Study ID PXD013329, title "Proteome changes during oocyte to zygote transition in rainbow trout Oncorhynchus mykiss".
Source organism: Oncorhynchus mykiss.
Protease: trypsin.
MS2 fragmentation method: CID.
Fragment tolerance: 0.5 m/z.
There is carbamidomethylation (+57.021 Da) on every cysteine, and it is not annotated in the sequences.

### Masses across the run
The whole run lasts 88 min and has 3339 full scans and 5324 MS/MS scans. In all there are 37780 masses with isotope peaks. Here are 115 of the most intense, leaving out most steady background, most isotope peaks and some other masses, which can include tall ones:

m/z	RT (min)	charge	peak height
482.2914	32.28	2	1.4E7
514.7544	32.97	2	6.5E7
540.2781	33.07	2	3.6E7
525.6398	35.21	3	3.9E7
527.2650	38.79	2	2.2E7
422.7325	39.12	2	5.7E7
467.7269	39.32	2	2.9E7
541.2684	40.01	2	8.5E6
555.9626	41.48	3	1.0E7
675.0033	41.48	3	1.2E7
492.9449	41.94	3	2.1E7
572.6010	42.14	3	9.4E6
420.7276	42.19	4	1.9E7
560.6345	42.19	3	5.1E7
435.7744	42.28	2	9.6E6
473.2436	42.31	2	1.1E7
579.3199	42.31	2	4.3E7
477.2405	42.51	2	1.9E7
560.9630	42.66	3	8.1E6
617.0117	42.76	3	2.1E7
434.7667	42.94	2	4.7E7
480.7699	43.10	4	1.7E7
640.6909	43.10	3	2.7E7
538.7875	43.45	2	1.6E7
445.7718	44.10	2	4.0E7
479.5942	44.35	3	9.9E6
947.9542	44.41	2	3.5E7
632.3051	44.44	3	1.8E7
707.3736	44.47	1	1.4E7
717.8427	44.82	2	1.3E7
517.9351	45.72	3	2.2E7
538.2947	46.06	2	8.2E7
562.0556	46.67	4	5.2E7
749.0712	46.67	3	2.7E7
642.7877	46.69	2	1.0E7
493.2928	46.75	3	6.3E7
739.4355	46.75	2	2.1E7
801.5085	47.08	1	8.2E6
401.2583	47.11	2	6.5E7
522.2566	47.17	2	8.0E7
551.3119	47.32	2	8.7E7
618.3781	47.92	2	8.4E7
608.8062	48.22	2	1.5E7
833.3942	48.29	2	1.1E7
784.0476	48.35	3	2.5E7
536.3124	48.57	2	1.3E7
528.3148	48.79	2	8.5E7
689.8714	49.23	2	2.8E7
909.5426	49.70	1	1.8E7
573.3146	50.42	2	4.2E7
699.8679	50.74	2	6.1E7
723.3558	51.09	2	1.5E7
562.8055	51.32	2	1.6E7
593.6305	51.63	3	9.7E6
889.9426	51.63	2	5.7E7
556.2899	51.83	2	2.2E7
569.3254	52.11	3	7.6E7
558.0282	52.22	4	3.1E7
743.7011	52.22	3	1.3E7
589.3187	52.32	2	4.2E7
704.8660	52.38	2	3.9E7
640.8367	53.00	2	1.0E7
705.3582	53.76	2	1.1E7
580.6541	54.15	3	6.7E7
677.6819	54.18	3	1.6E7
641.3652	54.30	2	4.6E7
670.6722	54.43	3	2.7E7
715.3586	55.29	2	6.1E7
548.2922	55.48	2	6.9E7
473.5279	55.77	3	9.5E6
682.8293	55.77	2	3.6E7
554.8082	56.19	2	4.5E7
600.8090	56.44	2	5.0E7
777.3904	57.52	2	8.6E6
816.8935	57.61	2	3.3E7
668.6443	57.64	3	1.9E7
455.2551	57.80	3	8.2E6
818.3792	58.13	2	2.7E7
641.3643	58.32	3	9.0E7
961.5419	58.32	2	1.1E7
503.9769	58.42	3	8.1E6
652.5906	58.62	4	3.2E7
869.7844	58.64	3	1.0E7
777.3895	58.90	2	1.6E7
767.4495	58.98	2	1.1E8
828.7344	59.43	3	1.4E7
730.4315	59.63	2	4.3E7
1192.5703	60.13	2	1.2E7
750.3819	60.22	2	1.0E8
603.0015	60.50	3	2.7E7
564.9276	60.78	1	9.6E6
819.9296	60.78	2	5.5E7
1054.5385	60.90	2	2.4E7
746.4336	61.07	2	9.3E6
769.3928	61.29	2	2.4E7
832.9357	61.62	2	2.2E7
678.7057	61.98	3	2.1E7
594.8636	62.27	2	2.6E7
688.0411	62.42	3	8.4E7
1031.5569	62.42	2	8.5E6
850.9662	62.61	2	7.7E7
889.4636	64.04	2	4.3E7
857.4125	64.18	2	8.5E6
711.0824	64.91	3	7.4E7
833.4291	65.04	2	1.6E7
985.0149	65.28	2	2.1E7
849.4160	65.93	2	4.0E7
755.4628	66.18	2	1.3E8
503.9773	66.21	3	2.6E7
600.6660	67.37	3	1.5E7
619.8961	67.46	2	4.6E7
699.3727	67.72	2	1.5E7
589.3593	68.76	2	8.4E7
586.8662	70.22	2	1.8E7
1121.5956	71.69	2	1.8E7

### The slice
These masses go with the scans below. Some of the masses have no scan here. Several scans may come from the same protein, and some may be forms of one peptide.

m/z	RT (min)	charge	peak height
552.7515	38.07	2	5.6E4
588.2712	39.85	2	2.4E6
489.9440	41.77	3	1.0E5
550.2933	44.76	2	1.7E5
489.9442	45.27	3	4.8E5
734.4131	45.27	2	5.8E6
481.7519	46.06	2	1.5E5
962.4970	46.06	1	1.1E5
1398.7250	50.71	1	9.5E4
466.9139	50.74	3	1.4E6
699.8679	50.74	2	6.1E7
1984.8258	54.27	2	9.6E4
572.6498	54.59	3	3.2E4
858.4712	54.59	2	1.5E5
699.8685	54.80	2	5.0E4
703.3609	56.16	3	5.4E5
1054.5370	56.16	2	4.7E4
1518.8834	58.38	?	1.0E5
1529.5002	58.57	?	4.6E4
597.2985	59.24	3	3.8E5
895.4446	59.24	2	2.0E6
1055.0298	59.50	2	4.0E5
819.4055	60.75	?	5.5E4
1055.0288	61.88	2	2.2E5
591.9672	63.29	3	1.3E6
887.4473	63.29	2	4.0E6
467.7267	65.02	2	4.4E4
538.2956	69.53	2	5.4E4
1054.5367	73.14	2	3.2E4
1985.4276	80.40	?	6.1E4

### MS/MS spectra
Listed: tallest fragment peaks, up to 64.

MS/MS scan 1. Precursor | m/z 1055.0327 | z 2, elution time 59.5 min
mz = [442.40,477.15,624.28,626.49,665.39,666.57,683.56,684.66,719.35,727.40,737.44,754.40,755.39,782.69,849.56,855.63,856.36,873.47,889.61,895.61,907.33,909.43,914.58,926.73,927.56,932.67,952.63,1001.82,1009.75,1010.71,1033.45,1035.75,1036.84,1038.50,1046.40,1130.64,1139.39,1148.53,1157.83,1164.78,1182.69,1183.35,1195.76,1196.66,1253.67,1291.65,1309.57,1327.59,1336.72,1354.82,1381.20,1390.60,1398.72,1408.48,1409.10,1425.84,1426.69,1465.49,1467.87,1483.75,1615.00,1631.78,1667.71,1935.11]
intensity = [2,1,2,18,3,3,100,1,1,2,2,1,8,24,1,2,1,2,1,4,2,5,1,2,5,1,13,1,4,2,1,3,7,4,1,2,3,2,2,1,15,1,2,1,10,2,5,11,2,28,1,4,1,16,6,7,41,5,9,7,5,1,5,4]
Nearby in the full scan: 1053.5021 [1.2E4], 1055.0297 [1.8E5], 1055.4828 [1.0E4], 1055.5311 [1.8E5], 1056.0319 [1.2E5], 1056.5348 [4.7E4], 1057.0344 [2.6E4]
Marked peaks:
683.56  y7
1426.69  b13
1354.82  y14
782.69  y8
626.49  y6
1182.69  y12
952.63  y10
1327.59  b12
1253.67  y13
1467.87  y15
755.39  b6
1483.75  b14
1309.57  b12-H2O
909.43  b8-H2O
1615.00  y16
1667.71  b16
927.56  b8
895.61  y9
1935.11  b19
1038.50  b9-H2O
665.39  y7-H2O
1035.75  y11-H2O
737.44  b6-H2O
442.40  y4
624.28  b5-H2O
684.66  y7 M+1
Top hit: DYN[Deamidated]TFITAETGLVGPSPAVR, highly likely
Protein: Vitellogenin (vtg1, Q92093)

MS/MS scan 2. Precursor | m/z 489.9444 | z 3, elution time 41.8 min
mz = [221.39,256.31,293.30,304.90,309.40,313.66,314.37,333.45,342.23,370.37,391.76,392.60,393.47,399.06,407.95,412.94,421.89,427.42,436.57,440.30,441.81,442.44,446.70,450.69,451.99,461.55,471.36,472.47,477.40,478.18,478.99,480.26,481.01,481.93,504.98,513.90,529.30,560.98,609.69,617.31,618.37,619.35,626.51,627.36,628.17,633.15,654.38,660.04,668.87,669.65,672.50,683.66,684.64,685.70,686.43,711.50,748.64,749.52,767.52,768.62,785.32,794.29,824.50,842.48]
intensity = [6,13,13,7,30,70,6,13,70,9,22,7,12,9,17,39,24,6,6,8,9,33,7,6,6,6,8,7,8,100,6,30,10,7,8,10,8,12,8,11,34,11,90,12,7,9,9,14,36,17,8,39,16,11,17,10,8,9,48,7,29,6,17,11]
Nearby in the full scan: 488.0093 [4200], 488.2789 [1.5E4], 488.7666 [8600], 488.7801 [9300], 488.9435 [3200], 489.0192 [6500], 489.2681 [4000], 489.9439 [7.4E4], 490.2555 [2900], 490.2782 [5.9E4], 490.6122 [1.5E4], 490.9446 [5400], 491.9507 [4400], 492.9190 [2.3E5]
Against scan 1, the neutral mass is about 641.24 Da lighter. Shared peaks include scan 1's y4, y6 and y7. Shifted by that mass: scan 1's b12 to 686.43 (b7 here), b14 to 842.48 (b9 here).
Marked peaks:
626.51  y6
342.23  y7++
683.66  y7
412.94  b9-H2O++
442.44  y4
421.89  b9++
391.76  y8++
686.43  b7
684.64  y7 M+1
256.31  y2-H2O
393.47  b8++
627.36  y6 M+1
842.48  b9
513.90  b11++
504.98  b11-H2O++
529.30  y5
461.55  b10-H2O++
Top hit: ITAETGLVGPSPAVR, highly likely
Protein: Vitellogenin (vtg1, Q92093)

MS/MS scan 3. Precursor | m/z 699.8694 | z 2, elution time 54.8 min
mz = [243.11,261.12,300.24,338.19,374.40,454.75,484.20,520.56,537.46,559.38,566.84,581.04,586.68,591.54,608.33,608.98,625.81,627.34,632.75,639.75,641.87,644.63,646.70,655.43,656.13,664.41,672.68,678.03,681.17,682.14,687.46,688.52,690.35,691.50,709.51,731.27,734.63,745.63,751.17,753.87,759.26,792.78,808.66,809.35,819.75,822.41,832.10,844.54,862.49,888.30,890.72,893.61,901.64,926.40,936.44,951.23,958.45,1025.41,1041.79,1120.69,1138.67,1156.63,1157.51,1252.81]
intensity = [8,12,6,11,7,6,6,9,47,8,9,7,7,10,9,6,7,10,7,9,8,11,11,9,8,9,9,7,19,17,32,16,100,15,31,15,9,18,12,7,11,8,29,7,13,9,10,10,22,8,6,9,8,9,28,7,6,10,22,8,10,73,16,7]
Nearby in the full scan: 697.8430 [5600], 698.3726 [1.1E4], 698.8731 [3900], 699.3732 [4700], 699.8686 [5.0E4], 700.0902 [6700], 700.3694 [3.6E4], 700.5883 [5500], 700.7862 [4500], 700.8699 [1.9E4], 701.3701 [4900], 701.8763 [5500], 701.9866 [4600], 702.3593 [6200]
Marked peaks:
690.35  b6
1156.63  y10
537.46  y4
709.51  y6
808.66  y7
936.44  y8
862.49  b8
1157.51  y10 M+1
691.50  b6 M+1
261.12  y2
591.54  b5
1138.67  b10
844.54  b8-H2O
1025.41  b9
608.33  y5
243.11  b2
1120.69  b10-H2O
1252.81  b11
374.40  y3
300.24  b3
Top hit: IEGYQVTAYLNK, almost certain
Protein: Vitellogenin (vtg1, Q92093)

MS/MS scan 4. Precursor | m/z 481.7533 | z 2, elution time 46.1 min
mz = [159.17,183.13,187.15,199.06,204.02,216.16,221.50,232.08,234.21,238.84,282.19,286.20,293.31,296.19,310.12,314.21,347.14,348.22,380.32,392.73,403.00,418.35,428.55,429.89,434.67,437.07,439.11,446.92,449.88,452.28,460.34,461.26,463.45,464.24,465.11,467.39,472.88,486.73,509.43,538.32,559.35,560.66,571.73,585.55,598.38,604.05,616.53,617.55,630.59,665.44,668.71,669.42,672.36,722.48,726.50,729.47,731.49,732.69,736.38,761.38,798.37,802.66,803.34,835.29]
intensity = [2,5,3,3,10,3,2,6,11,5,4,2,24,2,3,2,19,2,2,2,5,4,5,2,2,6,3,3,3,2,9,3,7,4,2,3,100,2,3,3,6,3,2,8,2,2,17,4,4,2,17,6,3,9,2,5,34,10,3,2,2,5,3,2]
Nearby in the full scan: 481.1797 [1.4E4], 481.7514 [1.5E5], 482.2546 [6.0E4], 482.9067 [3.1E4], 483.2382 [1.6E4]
Marked peaks:
472.88  precursor-H2O++
731.49  y7
347.14  b3 or y3
616.53  y6
234.21  y2
204.02  a2
460.34  y4
232.08  b2
559.35  y5
802.66  y8
729.47  b7
617.55  y6 M+1
216.16  y2-H2O
461.26  y4 M+1
798.37  b8-H2O
Top hit: CADGVLLSK, almost certain
Protein: Vitellogenin (vtg1, Q92093)

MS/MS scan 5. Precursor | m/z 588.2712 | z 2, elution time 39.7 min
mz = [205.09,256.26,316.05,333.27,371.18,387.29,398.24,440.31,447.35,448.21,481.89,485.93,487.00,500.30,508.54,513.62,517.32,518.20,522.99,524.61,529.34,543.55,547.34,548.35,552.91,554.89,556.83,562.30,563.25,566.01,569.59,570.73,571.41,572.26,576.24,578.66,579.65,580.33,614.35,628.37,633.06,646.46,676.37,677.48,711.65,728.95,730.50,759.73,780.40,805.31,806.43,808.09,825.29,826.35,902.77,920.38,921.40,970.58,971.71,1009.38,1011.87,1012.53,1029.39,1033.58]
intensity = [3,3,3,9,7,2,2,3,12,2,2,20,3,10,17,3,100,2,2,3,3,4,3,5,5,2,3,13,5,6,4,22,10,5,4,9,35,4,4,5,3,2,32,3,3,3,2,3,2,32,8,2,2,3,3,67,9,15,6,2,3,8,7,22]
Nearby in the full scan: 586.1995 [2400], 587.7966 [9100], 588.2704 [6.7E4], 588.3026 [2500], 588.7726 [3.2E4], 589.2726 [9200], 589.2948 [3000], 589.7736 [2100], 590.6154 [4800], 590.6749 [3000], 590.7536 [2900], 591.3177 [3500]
Marked peaks:
517.32  y8++
920.38  y7
579.65  precursor-H2O++
676.37  y5
805.31  y6
1033.58  y8
508.54  y8-H2O++
562.30  y4
447.35  y3
500.30  b5
333.27  y2
921.40  y7 M+1
806.43  y6 M+1
1012.53  b9-NH3
1029.39  b9
371.18  b4
563.25  y4 M+1
614.35  b6
256.26  b3
826.35  b8-NH3
677.48  y5 M+1
448.21  y3 M+1
825.29  b8-H2O
Top hit: AALDENDNWK, almost certain
Protein: Vitellogenin (vtg1, Q92093)

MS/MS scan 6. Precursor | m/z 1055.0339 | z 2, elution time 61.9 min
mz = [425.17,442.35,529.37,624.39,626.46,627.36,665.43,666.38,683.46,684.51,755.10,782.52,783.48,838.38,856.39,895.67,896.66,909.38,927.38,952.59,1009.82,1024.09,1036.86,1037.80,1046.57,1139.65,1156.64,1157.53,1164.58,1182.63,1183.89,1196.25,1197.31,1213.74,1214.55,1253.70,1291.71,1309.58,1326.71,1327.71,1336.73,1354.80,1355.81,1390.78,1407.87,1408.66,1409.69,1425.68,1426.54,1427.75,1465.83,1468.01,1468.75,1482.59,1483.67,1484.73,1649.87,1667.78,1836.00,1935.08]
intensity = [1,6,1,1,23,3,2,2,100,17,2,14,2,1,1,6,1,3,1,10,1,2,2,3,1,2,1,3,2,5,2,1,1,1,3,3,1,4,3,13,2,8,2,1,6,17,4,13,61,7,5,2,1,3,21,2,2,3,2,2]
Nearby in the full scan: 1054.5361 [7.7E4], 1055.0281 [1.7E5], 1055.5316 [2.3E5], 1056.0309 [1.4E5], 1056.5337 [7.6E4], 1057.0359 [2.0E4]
Same precursor as scan 1, but 2 min later. The peaks in common include scan 1's y6, y7, y8, y9, y10, y12, y13 and y14.
Marked peaks:
683.46  y7
1426.54  b13
626.46  y6
1483.67  b14
684.51  y7 M+1
1408.66  b13-H2O
782.52  y8
1327.71  b12
952.59  y10
1354.80  y14
895.67  y9
442.35  y4
1465.83  b14-H2O
1182.63  y12
1309.58  b12-H2O
1214.55  b11
1667.78  b16
1157.53  b10
909.38  b8-H2O
1253.70  y13
1649.87  b16-H2O
783.48  y8 M+1
1355.81  y14 M+1
1484.73  b14 M+1
838.38  b7-H2O
529.37  y5
856.39  b7
896.66  y9 M+1
Top hit: DYN[Deamidated]TFITAETGLVGPSPAVR, highly likely
Protein: Vitellogenin (vtg1, Q92093)

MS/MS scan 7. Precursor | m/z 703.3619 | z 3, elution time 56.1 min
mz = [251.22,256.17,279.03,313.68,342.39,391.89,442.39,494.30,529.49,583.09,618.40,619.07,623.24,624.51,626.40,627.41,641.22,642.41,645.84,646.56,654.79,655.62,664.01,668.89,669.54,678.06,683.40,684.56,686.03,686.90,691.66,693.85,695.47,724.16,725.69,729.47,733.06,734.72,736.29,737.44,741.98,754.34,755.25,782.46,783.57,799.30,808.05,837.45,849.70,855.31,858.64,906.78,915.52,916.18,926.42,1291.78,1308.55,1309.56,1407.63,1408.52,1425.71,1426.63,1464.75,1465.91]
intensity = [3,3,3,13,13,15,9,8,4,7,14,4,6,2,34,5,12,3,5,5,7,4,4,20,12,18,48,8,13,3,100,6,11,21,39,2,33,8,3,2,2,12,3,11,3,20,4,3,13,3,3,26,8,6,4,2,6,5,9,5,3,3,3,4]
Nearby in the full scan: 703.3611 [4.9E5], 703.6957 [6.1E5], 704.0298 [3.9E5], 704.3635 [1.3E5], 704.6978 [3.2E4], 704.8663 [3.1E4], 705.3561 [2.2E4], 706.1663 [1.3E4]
Compared with scan 1, this peptide measures about 0.99 Da lighter. Shared peaks include that scan's y4, y6, y7 and y8.
Marked peaks:
683.40  y7
725.69  y15-H2O++
626.40  y6
733.06  b14-H2O++
668.89  y14-H2O++
678.06  y14++
391.89  y8++
618.40  y13-H2O++
313.68  y6++
342.39  y7++
849.70  y17-H2O++
641.22  b5
754.34  b6
782.46  y8
442.39  y4
1407.63  b13-H2O
734.72  y15++
915.52  y18++
684.56  y7 M+1
494.30  b4
654.79  b12-H2O++
623.24  b5-H2O
1408.52  b13-H2O M+1
926.42  b8
808.05  y16++
664.01  b12++
855.31  b7
783.57  y8 M+1
736.29  b6-H2O
837.45  b7-H2O
858.64  y17++
642.41  b5 M+1
279.03  b2
755.25  b6 M+1
1425.71  b13
256.17  y2-H2O
1426.63  b13 M+1
1464.75  b14-H2O
741.98  b14++
Top hit: DYNTFITAETGLVGPSPAVR, almost certain
Protein: Vitellogenin (vtg1, Q92093)

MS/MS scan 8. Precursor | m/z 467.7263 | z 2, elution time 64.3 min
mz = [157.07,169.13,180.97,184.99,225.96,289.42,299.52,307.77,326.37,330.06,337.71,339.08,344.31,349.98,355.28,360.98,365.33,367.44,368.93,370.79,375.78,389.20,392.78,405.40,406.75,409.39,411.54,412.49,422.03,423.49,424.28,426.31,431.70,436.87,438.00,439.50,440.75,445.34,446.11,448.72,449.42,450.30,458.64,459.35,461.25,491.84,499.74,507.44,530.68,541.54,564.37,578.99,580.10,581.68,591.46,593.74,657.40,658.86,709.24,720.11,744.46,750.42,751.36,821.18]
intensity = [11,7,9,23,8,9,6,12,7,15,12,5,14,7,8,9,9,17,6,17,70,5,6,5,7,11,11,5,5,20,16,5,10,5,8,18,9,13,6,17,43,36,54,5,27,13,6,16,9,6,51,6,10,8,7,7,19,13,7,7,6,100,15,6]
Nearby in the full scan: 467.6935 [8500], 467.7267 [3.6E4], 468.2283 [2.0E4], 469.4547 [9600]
Marked peaks:
750.42  y6
375.78  y6++
458.64  precursor-H2O++
564.37  y5
184.99  b2
507.44  y4
751.36  y6 M+1
411.54  y7++
157.07  a2
Top hit: IAWGAECK, highly likely
Protein: Vitellogenin (vtg1, Q92093)

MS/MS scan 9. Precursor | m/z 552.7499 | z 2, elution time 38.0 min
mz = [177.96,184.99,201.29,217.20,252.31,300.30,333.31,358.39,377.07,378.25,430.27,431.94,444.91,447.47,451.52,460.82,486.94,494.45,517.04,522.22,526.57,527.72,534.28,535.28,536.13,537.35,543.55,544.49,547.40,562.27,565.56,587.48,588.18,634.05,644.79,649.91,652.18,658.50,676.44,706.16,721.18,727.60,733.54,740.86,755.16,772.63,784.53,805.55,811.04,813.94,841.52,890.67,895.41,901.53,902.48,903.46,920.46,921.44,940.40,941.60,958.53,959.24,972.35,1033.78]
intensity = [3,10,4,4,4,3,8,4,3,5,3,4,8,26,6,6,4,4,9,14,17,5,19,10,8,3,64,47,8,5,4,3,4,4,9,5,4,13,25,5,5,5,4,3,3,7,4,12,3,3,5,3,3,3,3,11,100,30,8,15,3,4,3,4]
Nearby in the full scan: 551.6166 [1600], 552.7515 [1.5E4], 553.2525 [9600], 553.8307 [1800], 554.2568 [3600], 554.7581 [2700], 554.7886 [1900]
Against scan 5, the neutral mass is about 71.04 Da lighter. Recurring here: scan 5's y2, y3, y5, y6, y7 and y8. Shifted by that mass: scan 5's b4 to 300.30 (b3 here), b6 to 543.55 (b5 here), b9 to 958.53 (b8 here).
Marked peaks:
920.46  y7
543.55  b5
921.44  y7 M+1
447.47  y3
676.44  y5
526.57  b5-NH3
941.60  b8-NH3
658.50  b6
805.55  y6
903.46  y7-NH3
940.40  b8-H2O
333.31  y2
772.63  b7
527.72  b5-NH3 M+1
1033.78  y8
958.53  b8
300.30  b3
Top hit: ALDENDNWK, almost certain
Protein: Vitellogenin (vtg1, Q92093)

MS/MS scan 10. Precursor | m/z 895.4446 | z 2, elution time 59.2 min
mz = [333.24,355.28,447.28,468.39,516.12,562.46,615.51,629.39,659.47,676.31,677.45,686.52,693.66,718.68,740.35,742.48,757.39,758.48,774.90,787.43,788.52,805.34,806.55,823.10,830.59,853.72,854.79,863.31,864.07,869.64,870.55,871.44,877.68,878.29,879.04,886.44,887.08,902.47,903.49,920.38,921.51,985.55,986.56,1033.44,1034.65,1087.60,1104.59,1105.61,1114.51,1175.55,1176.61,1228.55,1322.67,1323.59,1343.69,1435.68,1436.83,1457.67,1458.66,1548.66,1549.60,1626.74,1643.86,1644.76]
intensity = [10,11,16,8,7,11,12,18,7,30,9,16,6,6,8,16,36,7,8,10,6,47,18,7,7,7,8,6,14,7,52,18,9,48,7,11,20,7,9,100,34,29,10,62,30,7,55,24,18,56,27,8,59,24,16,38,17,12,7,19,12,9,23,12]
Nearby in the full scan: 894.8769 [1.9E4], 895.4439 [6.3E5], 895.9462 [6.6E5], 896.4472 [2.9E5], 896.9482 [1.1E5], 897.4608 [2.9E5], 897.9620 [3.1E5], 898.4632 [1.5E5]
Relative to scan 5, the neutral mass is about 614.35 Da heavier. Recurring here: that scan's y2, y3, y4, y5, y6, y7 and y8. Shifted by that mass: that scan's b3 to 870.55 (b8 here), b4 to 985.55 (b9 here), b5 to 1114.51 (b10 here), b6 to 1228.55 (b11 here), b9 to 1643.86 (b14 here).
Marked peaks:
920.38  y7
1033.44  y8
1322.67  y11
1175.55  y10
1104.59  y9
870.55  b8
805.34  y6
1435.68  y12
757.39  b7
921.51  y7 M+1
676.31  y5
985.55  b9
1176.61  y10 M+1
1323.59  y11 M+1
1105.61  y9 M+1
1643.86  b14
1548.66  y13
871.44  b8 M+1
1114.51  b10
1436.83  y12 M+1
447.28  y3
686.52  b6
1343.69  b12
1549.60  y13 M+1
1644.76  b14 M+1
1457.67  b13
615.51  b5
886.44  precursor-H2O++
355.28  b3
562.46  y4
333.24  y2
787.43  y6-H2O
986.56  b9 M+1
1626.74  b14-NH3
677.45  y5 M+1
1228.55  b11
740.35  b7-NH3
468.39  b4
774.90  y13++
1458.66  b13 M+1
902.47  y7-H2O
758.48  b7 M+1
1087.60  y9-NH3
788.52  y6-H2O M+1
Top hit: LQIIM[Oxidation]AALDENDNWK, almost certain
Protein: Vitellogenin (vtg1, Q92093)

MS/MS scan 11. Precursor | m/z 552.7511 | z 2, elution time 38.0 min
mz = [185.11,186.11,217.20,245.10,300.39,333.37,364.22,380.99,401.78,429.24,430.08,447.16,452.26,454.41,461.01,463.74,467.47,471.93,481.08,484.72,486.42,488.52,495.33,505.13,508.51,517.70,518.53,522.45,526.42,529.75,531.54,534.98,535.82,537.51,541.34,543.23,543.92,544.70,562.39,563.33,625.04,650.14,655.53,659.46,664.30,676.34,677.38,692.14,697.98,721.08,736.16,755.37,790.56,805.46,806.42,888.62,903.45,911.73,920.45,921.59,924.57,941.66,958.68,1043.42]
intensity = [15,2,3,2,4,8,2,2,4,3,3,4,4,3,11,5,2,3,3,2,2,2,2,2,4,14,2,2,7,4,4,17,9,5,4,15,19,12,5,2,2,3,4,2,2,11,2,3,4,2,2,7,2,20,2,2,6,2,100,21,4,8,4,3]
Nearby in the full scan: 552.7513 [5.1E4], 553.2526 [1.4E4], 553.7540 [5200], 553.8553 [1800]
Same precursor as scan 9 and at about the same time. Shared peaks include that scan's b3, b5, y2, y3, y5, y6 and y7.
Marked peaks:
920.45  y7
921.59  y7 M+1
805.46  y6
543.92  precursor-H2O++
543.23  b5
185.11  b2
517.70  y8++
676.34  y5
461.01  y7++
333.37  y2
755.37  b7-NH3
526.42  b5-NH3
903.45  y7-NH3
562.39  y4
447.16  y3
300.39  b3
563.33  y4 M+1
806.42  y6 M+1
677.38  y5 M+1
Top hit: ALDENDNWK, almost certain
Protein: Vitellogenin (vtg1, Q92093)

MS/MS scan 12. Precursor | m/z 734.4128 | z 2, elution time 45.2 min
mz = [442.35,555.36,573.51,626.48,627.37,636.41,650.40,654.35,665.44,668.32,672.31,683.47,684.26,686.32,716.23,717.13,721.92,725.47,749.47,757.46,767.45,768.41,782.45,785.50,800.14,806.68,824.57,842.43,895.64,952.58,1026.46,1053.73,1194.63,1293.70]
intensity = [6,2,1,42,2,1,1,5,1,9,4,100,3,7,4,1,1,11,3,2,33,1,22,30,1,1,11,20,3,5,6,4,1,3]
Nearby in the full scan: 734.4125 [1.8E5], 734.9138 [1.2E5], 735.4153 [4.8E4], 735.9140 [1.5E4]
Same neutral mass as scan 2, at another charge, but 3 min later. Recurring here: that scan's b7, b9, y4, y6 and y7.
Marked peaks:
683.47  y7
626.48  y6
767.45  b8-H2O
785.50  b8
782.45  y8
842.43  b9
725.47  precursor-H2O++
824.57  b9-H2O
668.32  b7-H2O
686.32  b7
442.35  y4
1026.46  b11
952.58  y10
1053.73  y11
895.64  y9
1293.70  b14
1194.63  b13
768.41  b8-H2O M+1
Top hit: ITAETGLVGPSPAVR, almost certain
Protein: Vitellogenin (vtg1, Q92093)

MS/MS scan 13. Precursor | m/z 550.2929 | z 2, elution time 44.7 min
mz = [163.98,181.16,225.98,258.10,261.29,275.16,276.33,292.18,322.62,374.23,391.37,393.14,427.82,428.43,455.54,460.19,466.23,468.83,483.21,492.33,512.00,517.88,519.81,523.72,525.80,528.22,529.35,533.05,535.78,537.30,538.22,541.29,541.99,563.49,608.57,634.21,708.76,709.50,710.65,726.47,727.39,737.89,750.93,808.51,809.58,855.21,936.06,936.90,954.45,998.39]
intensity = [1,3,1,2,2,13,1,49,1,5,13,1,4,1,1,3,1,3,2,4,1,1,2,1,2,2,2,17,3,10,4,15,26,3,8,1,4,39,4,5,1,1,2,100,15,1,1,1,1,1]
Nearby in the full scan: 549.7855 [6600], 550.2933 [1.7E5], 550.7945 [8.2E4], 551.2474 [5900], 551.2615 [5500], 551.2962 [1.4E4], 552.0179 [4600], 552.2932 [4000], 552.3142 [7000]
Against scan 3, this peptide measures about 299.15 Da lighter. Recurring here: that scan's y4, y5, y6 and y7. Shifted by that mass: that scan's b5 to 292.18 (b2 here), b6 to 391.37 (b3 here), b8 to 563.49 (b5 here), b9 to 726.47 (b6 here).
Marked peaks:
808.51  y7
292.18  b2
709.50  y6
541.29  precursor-H2O++
809.58  y7 M+1
391.37  b3
275.16  b2-NH3
537.30  y4
608.57  y5
726.47  b6
710.65  y6 M+1
492.33  b4
538.22  y4 M+1
563.49  b5
468.83  y8++
727.39  b6 M+1
Top hit: YQVTAYLNK, almost certain
Protein: Vitellogenin (vtg1, Q92093)

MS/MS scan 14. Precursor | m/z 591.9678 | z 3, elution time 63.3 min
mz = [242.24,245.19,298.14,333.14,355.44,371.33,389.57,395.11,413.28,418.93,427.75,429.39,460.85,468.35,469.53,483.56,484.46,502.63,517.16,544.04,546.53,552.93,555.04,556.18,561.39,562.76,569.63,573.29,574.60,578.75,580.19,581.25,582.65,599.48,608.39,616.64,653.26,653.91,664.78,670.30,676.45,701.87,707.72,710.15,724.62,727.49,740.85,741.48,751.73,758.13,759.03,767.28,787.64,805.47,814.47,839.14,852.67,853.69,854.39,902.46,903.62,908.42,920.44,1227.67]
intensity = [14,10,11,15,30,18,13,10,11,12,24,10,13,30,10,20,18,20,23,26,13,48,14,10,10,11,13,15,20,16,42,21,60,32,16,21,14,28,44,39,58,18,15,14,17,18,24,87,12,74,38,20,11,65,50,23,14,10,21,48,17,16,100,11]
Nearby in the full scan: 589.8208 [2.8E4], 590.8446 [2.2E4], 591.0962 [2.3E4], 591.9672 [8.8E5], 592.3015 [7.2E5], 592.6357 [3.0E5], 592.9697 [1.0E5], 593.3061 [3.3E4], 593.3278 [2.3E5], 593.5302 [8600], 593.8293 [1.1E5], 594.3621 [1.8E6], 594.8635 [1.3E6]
Compared with scan 10, this peptide measures about 15.99 Da lighter. Shared peaks include that scan's b3, b4, y2, y5, y6 and y7. Moved by the same mass, divided by the ion's charge: that scan's b5 to 599.48, b6 to 670.30, b7 to 741.48, b8 to 854.39, y13++ to 767.28.
Marked peaks:
920.44  y7
741.48  b7
805.47  y6
676.45  y5
814.47  b14++
552.93  y9++
664.78  b12++
670.30  b6
599.48  b5
468.35  b4
355.44  b3
653.91  y11++
427.75  b8++
517.16  y8++
854.39  b8
767.28  y13++
371.33  b7++
333.14  y2
242.24  b2
460.85  y7++
418.93  b8-H2O++
469.53  b4 M+1
Top hit: LQIIMAALDENDNWK, almost certain
Protein: Vitellogenin (vtg1, Q92093)

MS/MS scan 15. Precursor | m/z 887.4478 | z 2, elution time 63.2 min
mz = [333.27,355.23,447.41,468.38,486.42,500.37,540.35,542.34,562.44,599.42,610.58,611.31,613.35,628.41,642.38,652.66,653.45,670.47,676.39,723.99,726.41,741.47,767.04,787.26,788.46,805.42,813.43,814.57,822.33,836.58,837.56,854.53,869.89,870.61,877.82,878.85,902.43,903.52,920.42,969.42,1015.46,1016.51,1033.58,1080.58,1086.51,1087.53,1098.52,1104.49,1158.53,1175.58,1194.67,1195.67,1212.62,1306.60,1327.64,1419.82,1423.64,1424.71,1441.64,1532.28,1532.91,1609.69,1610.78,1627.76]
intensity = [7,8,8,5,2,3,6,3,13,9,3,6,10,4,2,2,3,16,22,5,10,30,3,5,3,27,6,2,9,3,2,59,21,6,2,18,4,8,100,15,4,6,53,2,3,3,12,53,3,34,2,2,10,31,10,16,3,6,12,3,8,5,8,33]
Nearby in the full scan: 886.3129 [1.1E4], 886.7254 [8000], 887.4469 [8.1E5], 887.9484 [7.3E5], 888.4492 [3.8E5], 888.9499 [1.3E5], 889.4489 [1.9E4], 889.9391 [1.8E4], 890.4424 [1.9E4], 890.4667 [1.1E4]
The same neutral mass as scan 14, at another charge and at about the same time. Shared peaks include scan 14's b6, b7, b8, y2, y5, y6, y7 and y13++.
Marked peaks:
920.42  y7
854.53  b8
1104.49  y9
1033.58  y8
1175.58  y10
1627.76  b14
1306.60  y11
741.47  b7
805.42  y6
676.39  y5
1419.82  y12
670.47  b6
562.44  y4
1441.64  b13
1098.52  b10
1327.64  b12
1212.62  b11
599.42  b5
447.41  y3
355.23  b3
1610.78  b14-NH3
1532.91  y13
333.27  y2
1016.51  y8-NH3
1424.71  b13-NH3
468.38  b4
1015.46  y8-H2O
902.43  y7-H2O
836.58  b8-H2O
1423.64  b13-H2O
653.45  b6-NH3
1158.53  y10-NH3
1086.51  y9-H2O
767.04  y13++
642.38  a6
1195.67  b11-NH3
1194.67  b11-H2O
1080.58  b10-H2O
Top hit: LQIIMAALDENDNWK, almost certain
Protein: Vitellogenin (vtg1, Q92093)

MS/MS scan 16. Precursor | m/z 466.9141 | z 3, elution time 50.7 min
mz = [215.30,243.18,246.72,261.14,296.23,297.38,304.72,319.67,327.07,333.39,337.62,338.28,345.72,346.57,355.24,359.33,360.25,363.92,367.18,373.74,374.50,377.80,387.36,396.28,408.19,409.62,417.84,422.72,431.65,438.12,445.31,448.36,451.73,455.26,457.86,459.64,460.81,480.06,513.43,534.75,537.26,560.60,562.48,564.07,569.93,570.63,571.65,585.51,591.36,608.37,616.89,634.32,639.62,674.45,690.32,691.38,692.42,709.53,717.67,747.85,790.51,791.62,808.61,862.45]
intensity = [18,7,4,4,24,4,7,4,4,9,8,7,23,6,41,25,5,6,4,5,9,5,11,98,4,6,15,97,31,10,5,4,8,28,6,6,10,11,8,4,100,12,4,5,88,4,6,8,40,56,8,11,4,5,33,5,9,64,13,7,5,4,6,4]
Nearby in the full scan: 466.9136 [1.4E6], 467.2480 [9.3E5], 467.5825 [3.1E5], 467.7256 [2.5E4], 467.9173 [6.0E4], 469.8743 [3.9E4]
Same neutral mass as scan 3, at another charge, but 4 min earlier. Shared peaks include that scan's b6, b8, y2, y3, y4, y5, y6 and y7.
Marked peaks:
537.26  y4
396.28  b7++
422.72  b8-H2O++
569.93  b10++
709.53  y6
608.37  y5
355.24  y6++
591.36  b5
690.32  b6
431.65  b8++
345.72  b6++
215.30  a2
387.36  b7-H2O++
634.32  y11-H2O++
374.50  y3
692.42  y6-NH3
808.61  y7
691.38  b6 M+1
445.31  b4-H2O
261.14  y2
862.45  b8
Top hit: IEGYQVTAYLNK, almost certain
Protein: Vitellogenin (vtg1, Q92093)

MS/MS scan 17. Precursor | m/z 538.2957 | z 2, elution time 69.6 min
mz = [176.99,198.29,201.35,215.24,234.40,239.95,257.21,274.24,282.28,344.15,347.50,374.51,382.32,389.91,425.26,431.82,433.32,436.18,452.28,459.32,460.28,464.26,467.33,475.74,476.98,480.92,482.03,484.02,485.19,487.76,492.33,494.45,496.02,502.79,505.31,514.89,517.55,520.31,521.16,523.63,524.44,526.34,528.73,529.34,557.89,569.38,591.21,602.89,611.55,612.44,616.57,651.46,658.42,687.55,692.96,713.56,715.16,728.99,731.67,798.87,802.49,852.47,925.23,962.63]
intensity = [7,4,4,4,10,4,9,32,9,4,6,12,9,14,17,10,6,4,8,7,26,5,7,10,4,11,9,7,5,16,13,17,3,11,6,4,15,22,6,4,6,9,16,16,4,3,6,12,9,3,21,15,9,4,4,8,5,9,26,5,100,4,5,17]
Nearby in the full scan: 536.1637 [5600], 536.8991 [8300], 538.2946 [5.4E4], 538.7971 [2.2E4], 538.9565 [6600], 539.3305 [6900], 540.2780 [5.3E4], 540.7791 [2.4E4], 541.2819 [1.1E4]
Against scan 4, the neutral mass is about 113.08 Da heavier. The peaks in common include that scan's y2, y6, y7 and y8.
Marked peaks:
802.49  y8
274.24  b2
731.67  y7
460.28  b4
616.57  y6
962.63  y9
529.34  precursor-H2O++
234.40  y2
713.56  y7-H2O
347.50  y3
Top hit: LCADGVLLSK, almost certain
Protein: Vitellogenin (vtg1, Q92093)

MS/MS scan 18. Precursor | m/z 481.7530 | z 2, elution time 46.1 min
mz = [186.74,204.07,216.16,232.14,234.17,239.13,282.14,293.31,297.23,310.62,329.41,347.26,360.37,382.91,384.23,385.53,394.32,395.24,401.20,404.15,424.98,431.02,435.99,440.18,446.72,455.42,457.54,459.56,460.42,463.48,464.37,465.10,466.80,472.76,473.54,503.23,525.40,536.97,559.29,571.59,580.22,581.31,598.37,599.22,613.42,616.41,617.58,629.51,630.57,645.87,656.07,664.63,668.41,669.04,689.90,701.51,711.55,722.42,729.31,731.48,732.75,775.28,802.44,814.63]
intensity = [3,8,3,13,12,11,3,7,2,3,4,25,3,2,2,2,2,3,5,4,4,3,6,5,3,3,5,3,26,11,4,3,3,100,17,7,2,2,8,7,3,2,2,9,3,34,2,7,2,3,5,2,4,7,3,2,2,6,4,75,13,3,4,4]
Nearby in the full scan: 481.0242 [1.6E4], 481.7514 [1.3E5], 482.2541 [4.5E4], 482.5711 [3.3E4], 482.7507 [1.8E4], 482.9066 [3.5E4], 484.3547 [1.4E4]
Same precursor as scan 4 and at about the same time. The peaks in common include scan 4's b2, b7, y2, y4, y6, y7 and y8.
Marked peaks:
472.76  precursor-H2O++
731.48  y7
616.41  y6
460.42  y4
347.26  y3
232.14  b2
234.17  y2
204.07  a2
503.23  b5
802.44  y8
404.15  b4
729.31  b7
216.16  y2-H2O
617.58  y6 M+1
Top hit: CADGVLLSK, almost certain
Protein: Vitellogenin (vtg1, Q92093)

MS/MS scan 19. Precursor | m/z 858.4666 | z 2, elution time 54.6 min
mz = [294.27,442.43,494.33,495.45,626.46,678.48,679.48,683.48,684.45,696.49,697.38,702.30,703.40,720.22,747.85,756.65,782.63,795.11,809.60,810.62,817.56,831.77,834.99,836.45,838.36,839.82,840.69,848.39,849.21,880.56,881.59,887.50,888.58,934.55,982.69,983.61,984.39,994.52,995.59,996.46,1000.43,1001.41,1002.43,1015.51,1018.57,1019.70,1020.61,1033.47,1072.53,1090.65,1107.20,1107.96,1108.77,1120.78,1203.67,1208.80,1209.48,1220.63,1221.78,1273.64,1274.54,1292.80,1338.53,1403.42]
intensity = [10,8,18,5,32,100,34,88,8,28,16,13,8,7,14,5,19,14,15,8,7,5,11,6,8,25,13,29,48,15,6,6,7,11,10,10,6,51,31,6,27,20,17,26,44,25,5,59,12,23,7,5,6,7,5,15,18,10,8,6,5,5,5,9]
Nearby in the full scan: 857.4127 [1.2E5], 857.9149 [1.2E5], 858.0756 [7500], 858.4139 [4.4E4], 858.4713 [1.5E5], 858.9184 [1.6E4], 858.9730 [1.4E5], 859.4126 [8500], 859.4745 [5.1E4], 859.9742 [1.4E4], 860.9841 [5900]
Marked peaks:
683.48  y7
1033.47  b10
849.21  precursor-H2O++
626.46  y6
1090.65  b11
782.63  y8
934.55  b9
442.43  y4
684.45  y7 M+1
Top hit: TFITAETGLVGPSPAVR, less likely
Protein: Vitellogenin (vtg1, Q92093), if the peptide is right

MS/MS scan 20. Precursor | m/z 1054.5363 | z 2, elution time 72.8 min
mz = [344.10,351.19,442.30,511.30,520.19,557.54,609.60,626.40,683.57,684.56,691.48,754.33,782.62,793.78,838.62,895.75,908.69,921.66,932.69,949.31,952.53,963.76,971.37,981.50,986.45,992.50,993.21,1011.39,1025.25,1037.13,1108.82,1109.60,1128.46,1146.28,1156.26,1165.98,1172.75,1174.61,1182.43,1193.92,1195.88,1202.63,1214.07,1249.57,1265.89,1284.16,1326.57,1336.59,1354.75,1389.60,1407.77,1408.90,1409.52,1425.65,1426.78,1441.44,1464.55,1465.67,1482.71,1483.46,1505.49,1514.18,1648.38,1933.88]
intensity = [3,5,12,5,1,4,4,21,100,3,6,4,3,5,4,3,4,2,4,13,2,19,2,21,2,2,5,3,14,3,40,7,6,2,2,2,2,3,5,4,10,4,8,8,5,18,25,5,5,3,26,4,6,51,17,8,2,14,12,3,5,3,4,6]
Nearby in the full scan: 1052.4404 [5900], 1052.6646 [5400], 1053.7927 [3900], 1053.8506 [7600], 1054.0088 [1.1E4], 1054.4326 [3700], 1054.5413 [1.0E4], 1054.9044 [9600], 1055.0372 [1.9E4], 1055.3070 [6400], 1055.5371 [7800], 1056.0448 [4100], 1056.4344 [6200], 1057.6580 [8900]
Same neutral mass as scan 7, at another charge, but 17 min later. Shared peaks include that scan's b6, b13, y4, y6, y7 and y8.
Marked peaks:
683.57  y7
1425.65  b13
1407.77  b13-H2O
1326.57  b12
626.40  y6
1426.78  b13 M+1
1465.67  b14-NH3
442.30  y4
1482.71  b14
1128.46  a10
1933.88  b19
1354.75  y14
511.30  y5-H2O
754.33  b6
1408.90  b13-H2O M+1
684.56  y7 M+1
782.62  y8
952.53  y10
Top hit: DYNTFITAETGLVGPSPAVR, highly likely
Protein: Vitellogenin (vtg1, Q92093)

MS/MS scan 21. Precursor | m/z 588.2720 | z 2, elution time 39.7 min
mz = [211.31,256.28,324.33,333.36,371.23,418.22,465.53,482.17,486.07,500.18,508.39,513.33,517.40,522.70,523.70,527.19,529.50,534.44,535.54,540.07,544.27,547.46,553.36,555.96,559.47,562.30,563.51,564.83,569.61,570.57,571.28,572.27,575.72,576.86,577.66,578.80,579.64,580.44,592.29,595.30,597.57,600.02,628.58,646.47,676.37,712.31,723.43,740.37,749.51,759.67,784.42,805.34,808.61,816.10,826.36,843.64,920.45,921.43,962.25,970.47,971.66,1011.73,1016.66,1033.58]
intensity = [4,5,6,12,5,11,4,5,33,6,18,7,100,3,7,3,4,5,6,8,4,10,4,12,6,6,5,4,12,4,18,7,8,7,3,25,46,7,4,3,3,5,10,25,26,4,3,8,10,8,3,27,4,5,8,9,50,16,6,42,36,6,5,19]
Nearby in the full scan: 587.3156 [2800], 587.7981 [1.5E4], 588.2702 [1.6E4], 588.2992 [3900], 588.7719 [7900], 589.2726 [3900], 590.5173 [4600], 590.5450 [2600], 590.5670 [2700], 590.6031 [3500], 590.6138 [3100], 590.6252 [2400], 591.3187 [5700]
The same precursor as scan 5 and at about the same time. Recurring here: that scan's b5, y2, y4, y5, y6, y7, y8 and y8++.
Marked peaks:
517.40  y8++
920.45  y7
579.64  precursor-H2O++
805.34  y6
676.37  y5
1033.58  y8
508.39  y8-H2O++
921.43  y7 M+1
333.36  y2
843.64  b8
826.36  b8-NH3
500.18  b5
562.30  y4
371.23  b4
256.28  b3
482.17  b5-H2O
712.31  b7-NH3
Top hit: AALDENDNWK, almost certain
Protein: Vitellogenin (vtg1, Q92093)

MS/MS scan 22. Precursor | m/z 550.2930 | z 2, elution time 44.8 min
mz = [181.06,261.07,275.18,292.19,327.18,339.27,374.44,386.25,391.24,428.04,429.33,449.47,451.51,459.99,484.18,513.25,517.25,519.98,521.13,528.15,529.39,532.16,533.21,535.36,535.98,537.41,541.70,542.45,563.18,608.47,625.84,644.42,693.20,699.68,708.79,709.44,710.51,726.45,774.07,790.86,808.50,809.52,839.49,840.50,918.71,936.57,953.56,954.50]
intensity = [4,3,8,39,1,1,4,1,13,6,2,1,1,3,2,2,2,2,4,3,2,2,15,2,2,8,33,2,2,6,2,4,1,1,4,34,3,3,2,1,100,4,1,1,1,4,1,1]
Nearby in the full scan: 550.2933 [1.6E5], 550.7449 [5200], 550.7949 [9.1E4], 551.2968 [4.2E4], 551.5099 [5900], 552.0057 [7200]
The same precursor as scan 13 and at about the same time. Shared peaks include that scan's b2, b3, b6, y4, y5, y6 and y7.
Marked peaks:
808.50  y7
292.19  b2
709.44  y6
541.70  precursor-H2O++
391.24  b3
275.18  b2-NH3
537.41  y4
608.47  y5
374.44  y3
809.52  y7 M+1
710.51  y6 M+1
261.07  y2
459.99  y8-H2O++
726.45  b6
535.36  a5
953.56  b8
839.49  b7
Top hit: YQVTAYLNK, almost certain
Protein: Vitellogenin (vtg1, Q92093)

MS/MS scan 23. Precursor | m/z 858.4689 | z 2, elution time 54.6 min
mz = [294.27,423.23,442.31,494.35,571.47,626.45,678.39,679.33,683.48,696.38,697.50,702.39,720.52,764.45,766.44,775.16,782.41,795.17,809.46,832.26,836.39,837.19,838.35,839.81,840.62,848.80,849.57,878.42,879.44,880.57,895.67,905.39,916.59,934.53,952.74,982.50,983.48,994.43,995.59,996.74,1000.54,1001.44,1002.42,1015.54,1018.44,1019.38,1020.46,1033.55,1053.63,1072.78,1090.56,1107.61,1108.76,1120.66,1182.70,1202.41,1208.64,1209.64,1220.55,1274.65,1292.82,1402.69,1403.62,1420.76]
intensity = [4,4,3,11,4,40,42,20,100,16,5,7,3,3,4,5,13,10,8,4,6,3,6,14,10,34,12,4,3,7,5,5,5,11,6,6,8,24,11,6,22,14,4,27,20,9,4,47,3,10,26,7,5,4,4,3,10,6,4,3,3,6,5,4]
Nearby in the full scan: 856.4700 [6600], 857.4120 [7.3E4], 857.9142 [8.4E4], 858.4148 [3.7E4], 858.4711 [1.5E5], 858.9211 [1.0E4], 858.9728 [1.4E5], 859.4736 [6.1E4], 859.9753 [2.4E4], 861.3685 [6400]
Against scan 2, this peptide measures about 248.11 Da heavier. The peaks in common include that scan's y4, y6 and y7. Moved by the same mass: that scan's b7 to 934.53 (b9 here), b9 to 1090.56 (b11 here).
Marked peaks:
683.48  y7
1033.55  b10
626.45  y6
1015.54  b10-H2O
1090.56  b11
782.41  y8
934.53  b9
916.59  b9-H2O
895.67  y9
1182.70  y12
1053.63  y11
442.31  y4
1274.65  b13
Top hit: TFITAETGLVGPSPAVR, almost certain
Protein: Vitellogenin (vtg1, Q92093)

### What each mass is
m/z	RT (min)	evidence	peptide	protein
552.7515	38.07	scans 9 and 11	ALDENDNWK	vtg1
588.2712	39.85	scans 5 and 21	AALDENDNWK	vtg1
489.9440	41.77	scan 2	ITAETGLVGPSPAVR	vtg1
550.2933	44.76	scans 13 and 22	YQVTAYLNK	vtg1
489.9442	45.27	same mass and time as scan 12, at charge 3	ITAETGLVGPSPAVR	vtg1
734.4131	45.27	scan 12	ITAETGLVGPSPAVR	vtg1
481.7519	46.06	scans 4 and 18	CADGVLLSK	vtg1
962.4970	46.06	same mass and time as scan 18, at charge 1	CADGVLLSK	vtg1
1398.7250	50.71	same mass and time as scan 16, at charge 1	IEGYQVTAYLNK	vtg1
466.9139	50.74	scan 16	IEGYQVTAYLNK	vtg1
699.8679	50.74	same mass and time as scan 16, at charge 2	IEGYQVTAYLNK	vtg1
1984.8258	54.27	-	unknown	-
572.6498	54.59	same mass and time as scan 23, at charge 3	TFITAETGLVGPSPAVR	vtg1
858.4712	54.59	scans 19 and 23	TFITAETGLVGPSPAVR	vtg1
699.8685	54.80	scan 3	IEGYQVTAYLNK	vtg1
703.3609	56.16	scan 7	DYNTFITAETGLVGPSPAVR	vtg1
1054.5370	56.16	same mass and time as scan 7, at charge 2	DYNTFITAETGLVGPSPAVR	vtg1
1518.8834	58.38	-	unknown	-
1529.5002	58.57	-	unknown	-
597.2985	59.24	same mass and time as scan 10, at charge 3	LQIIM[Oxidation]AALDENDNWK	vtg1
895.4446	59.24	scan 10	LQIIM[Oxidation]AALDENDNWK	vtg1
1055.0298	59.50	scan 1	DYN[Deamidated]TFITAETGLVGPSPAVR	vtg1
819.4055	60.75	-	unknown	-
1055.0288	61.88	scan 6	DYN[Deamidated]TFITAETGLVGPSPAVR	vtg1
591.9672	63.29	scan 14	LQIIMAALDENDNWK	vtg1
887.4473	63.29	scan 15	LQIIMAALDENDNWK	vtg1
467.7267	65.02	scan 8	IAWGAECK	vtg1
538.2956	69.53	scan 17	LCADGVLLSK	vtg1
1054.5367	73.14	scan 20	DYNTFITAETGLVGPSPAVR	vtg1
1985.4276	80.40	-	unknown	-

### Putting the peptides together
- Scans 1, 2, 3, 4, 5, 6, 7, 8, 9, 10, 11, 12, 13, 14, 15, 16, 17, 18, 20, 21, 22 and 23: 11 peptides of Vitellogenin (vtg1, Q92093). These scans cover residues 1202-1213, 1218-1242 and 1249-1276 of its 1659 residues. Scan 19 may belong here too.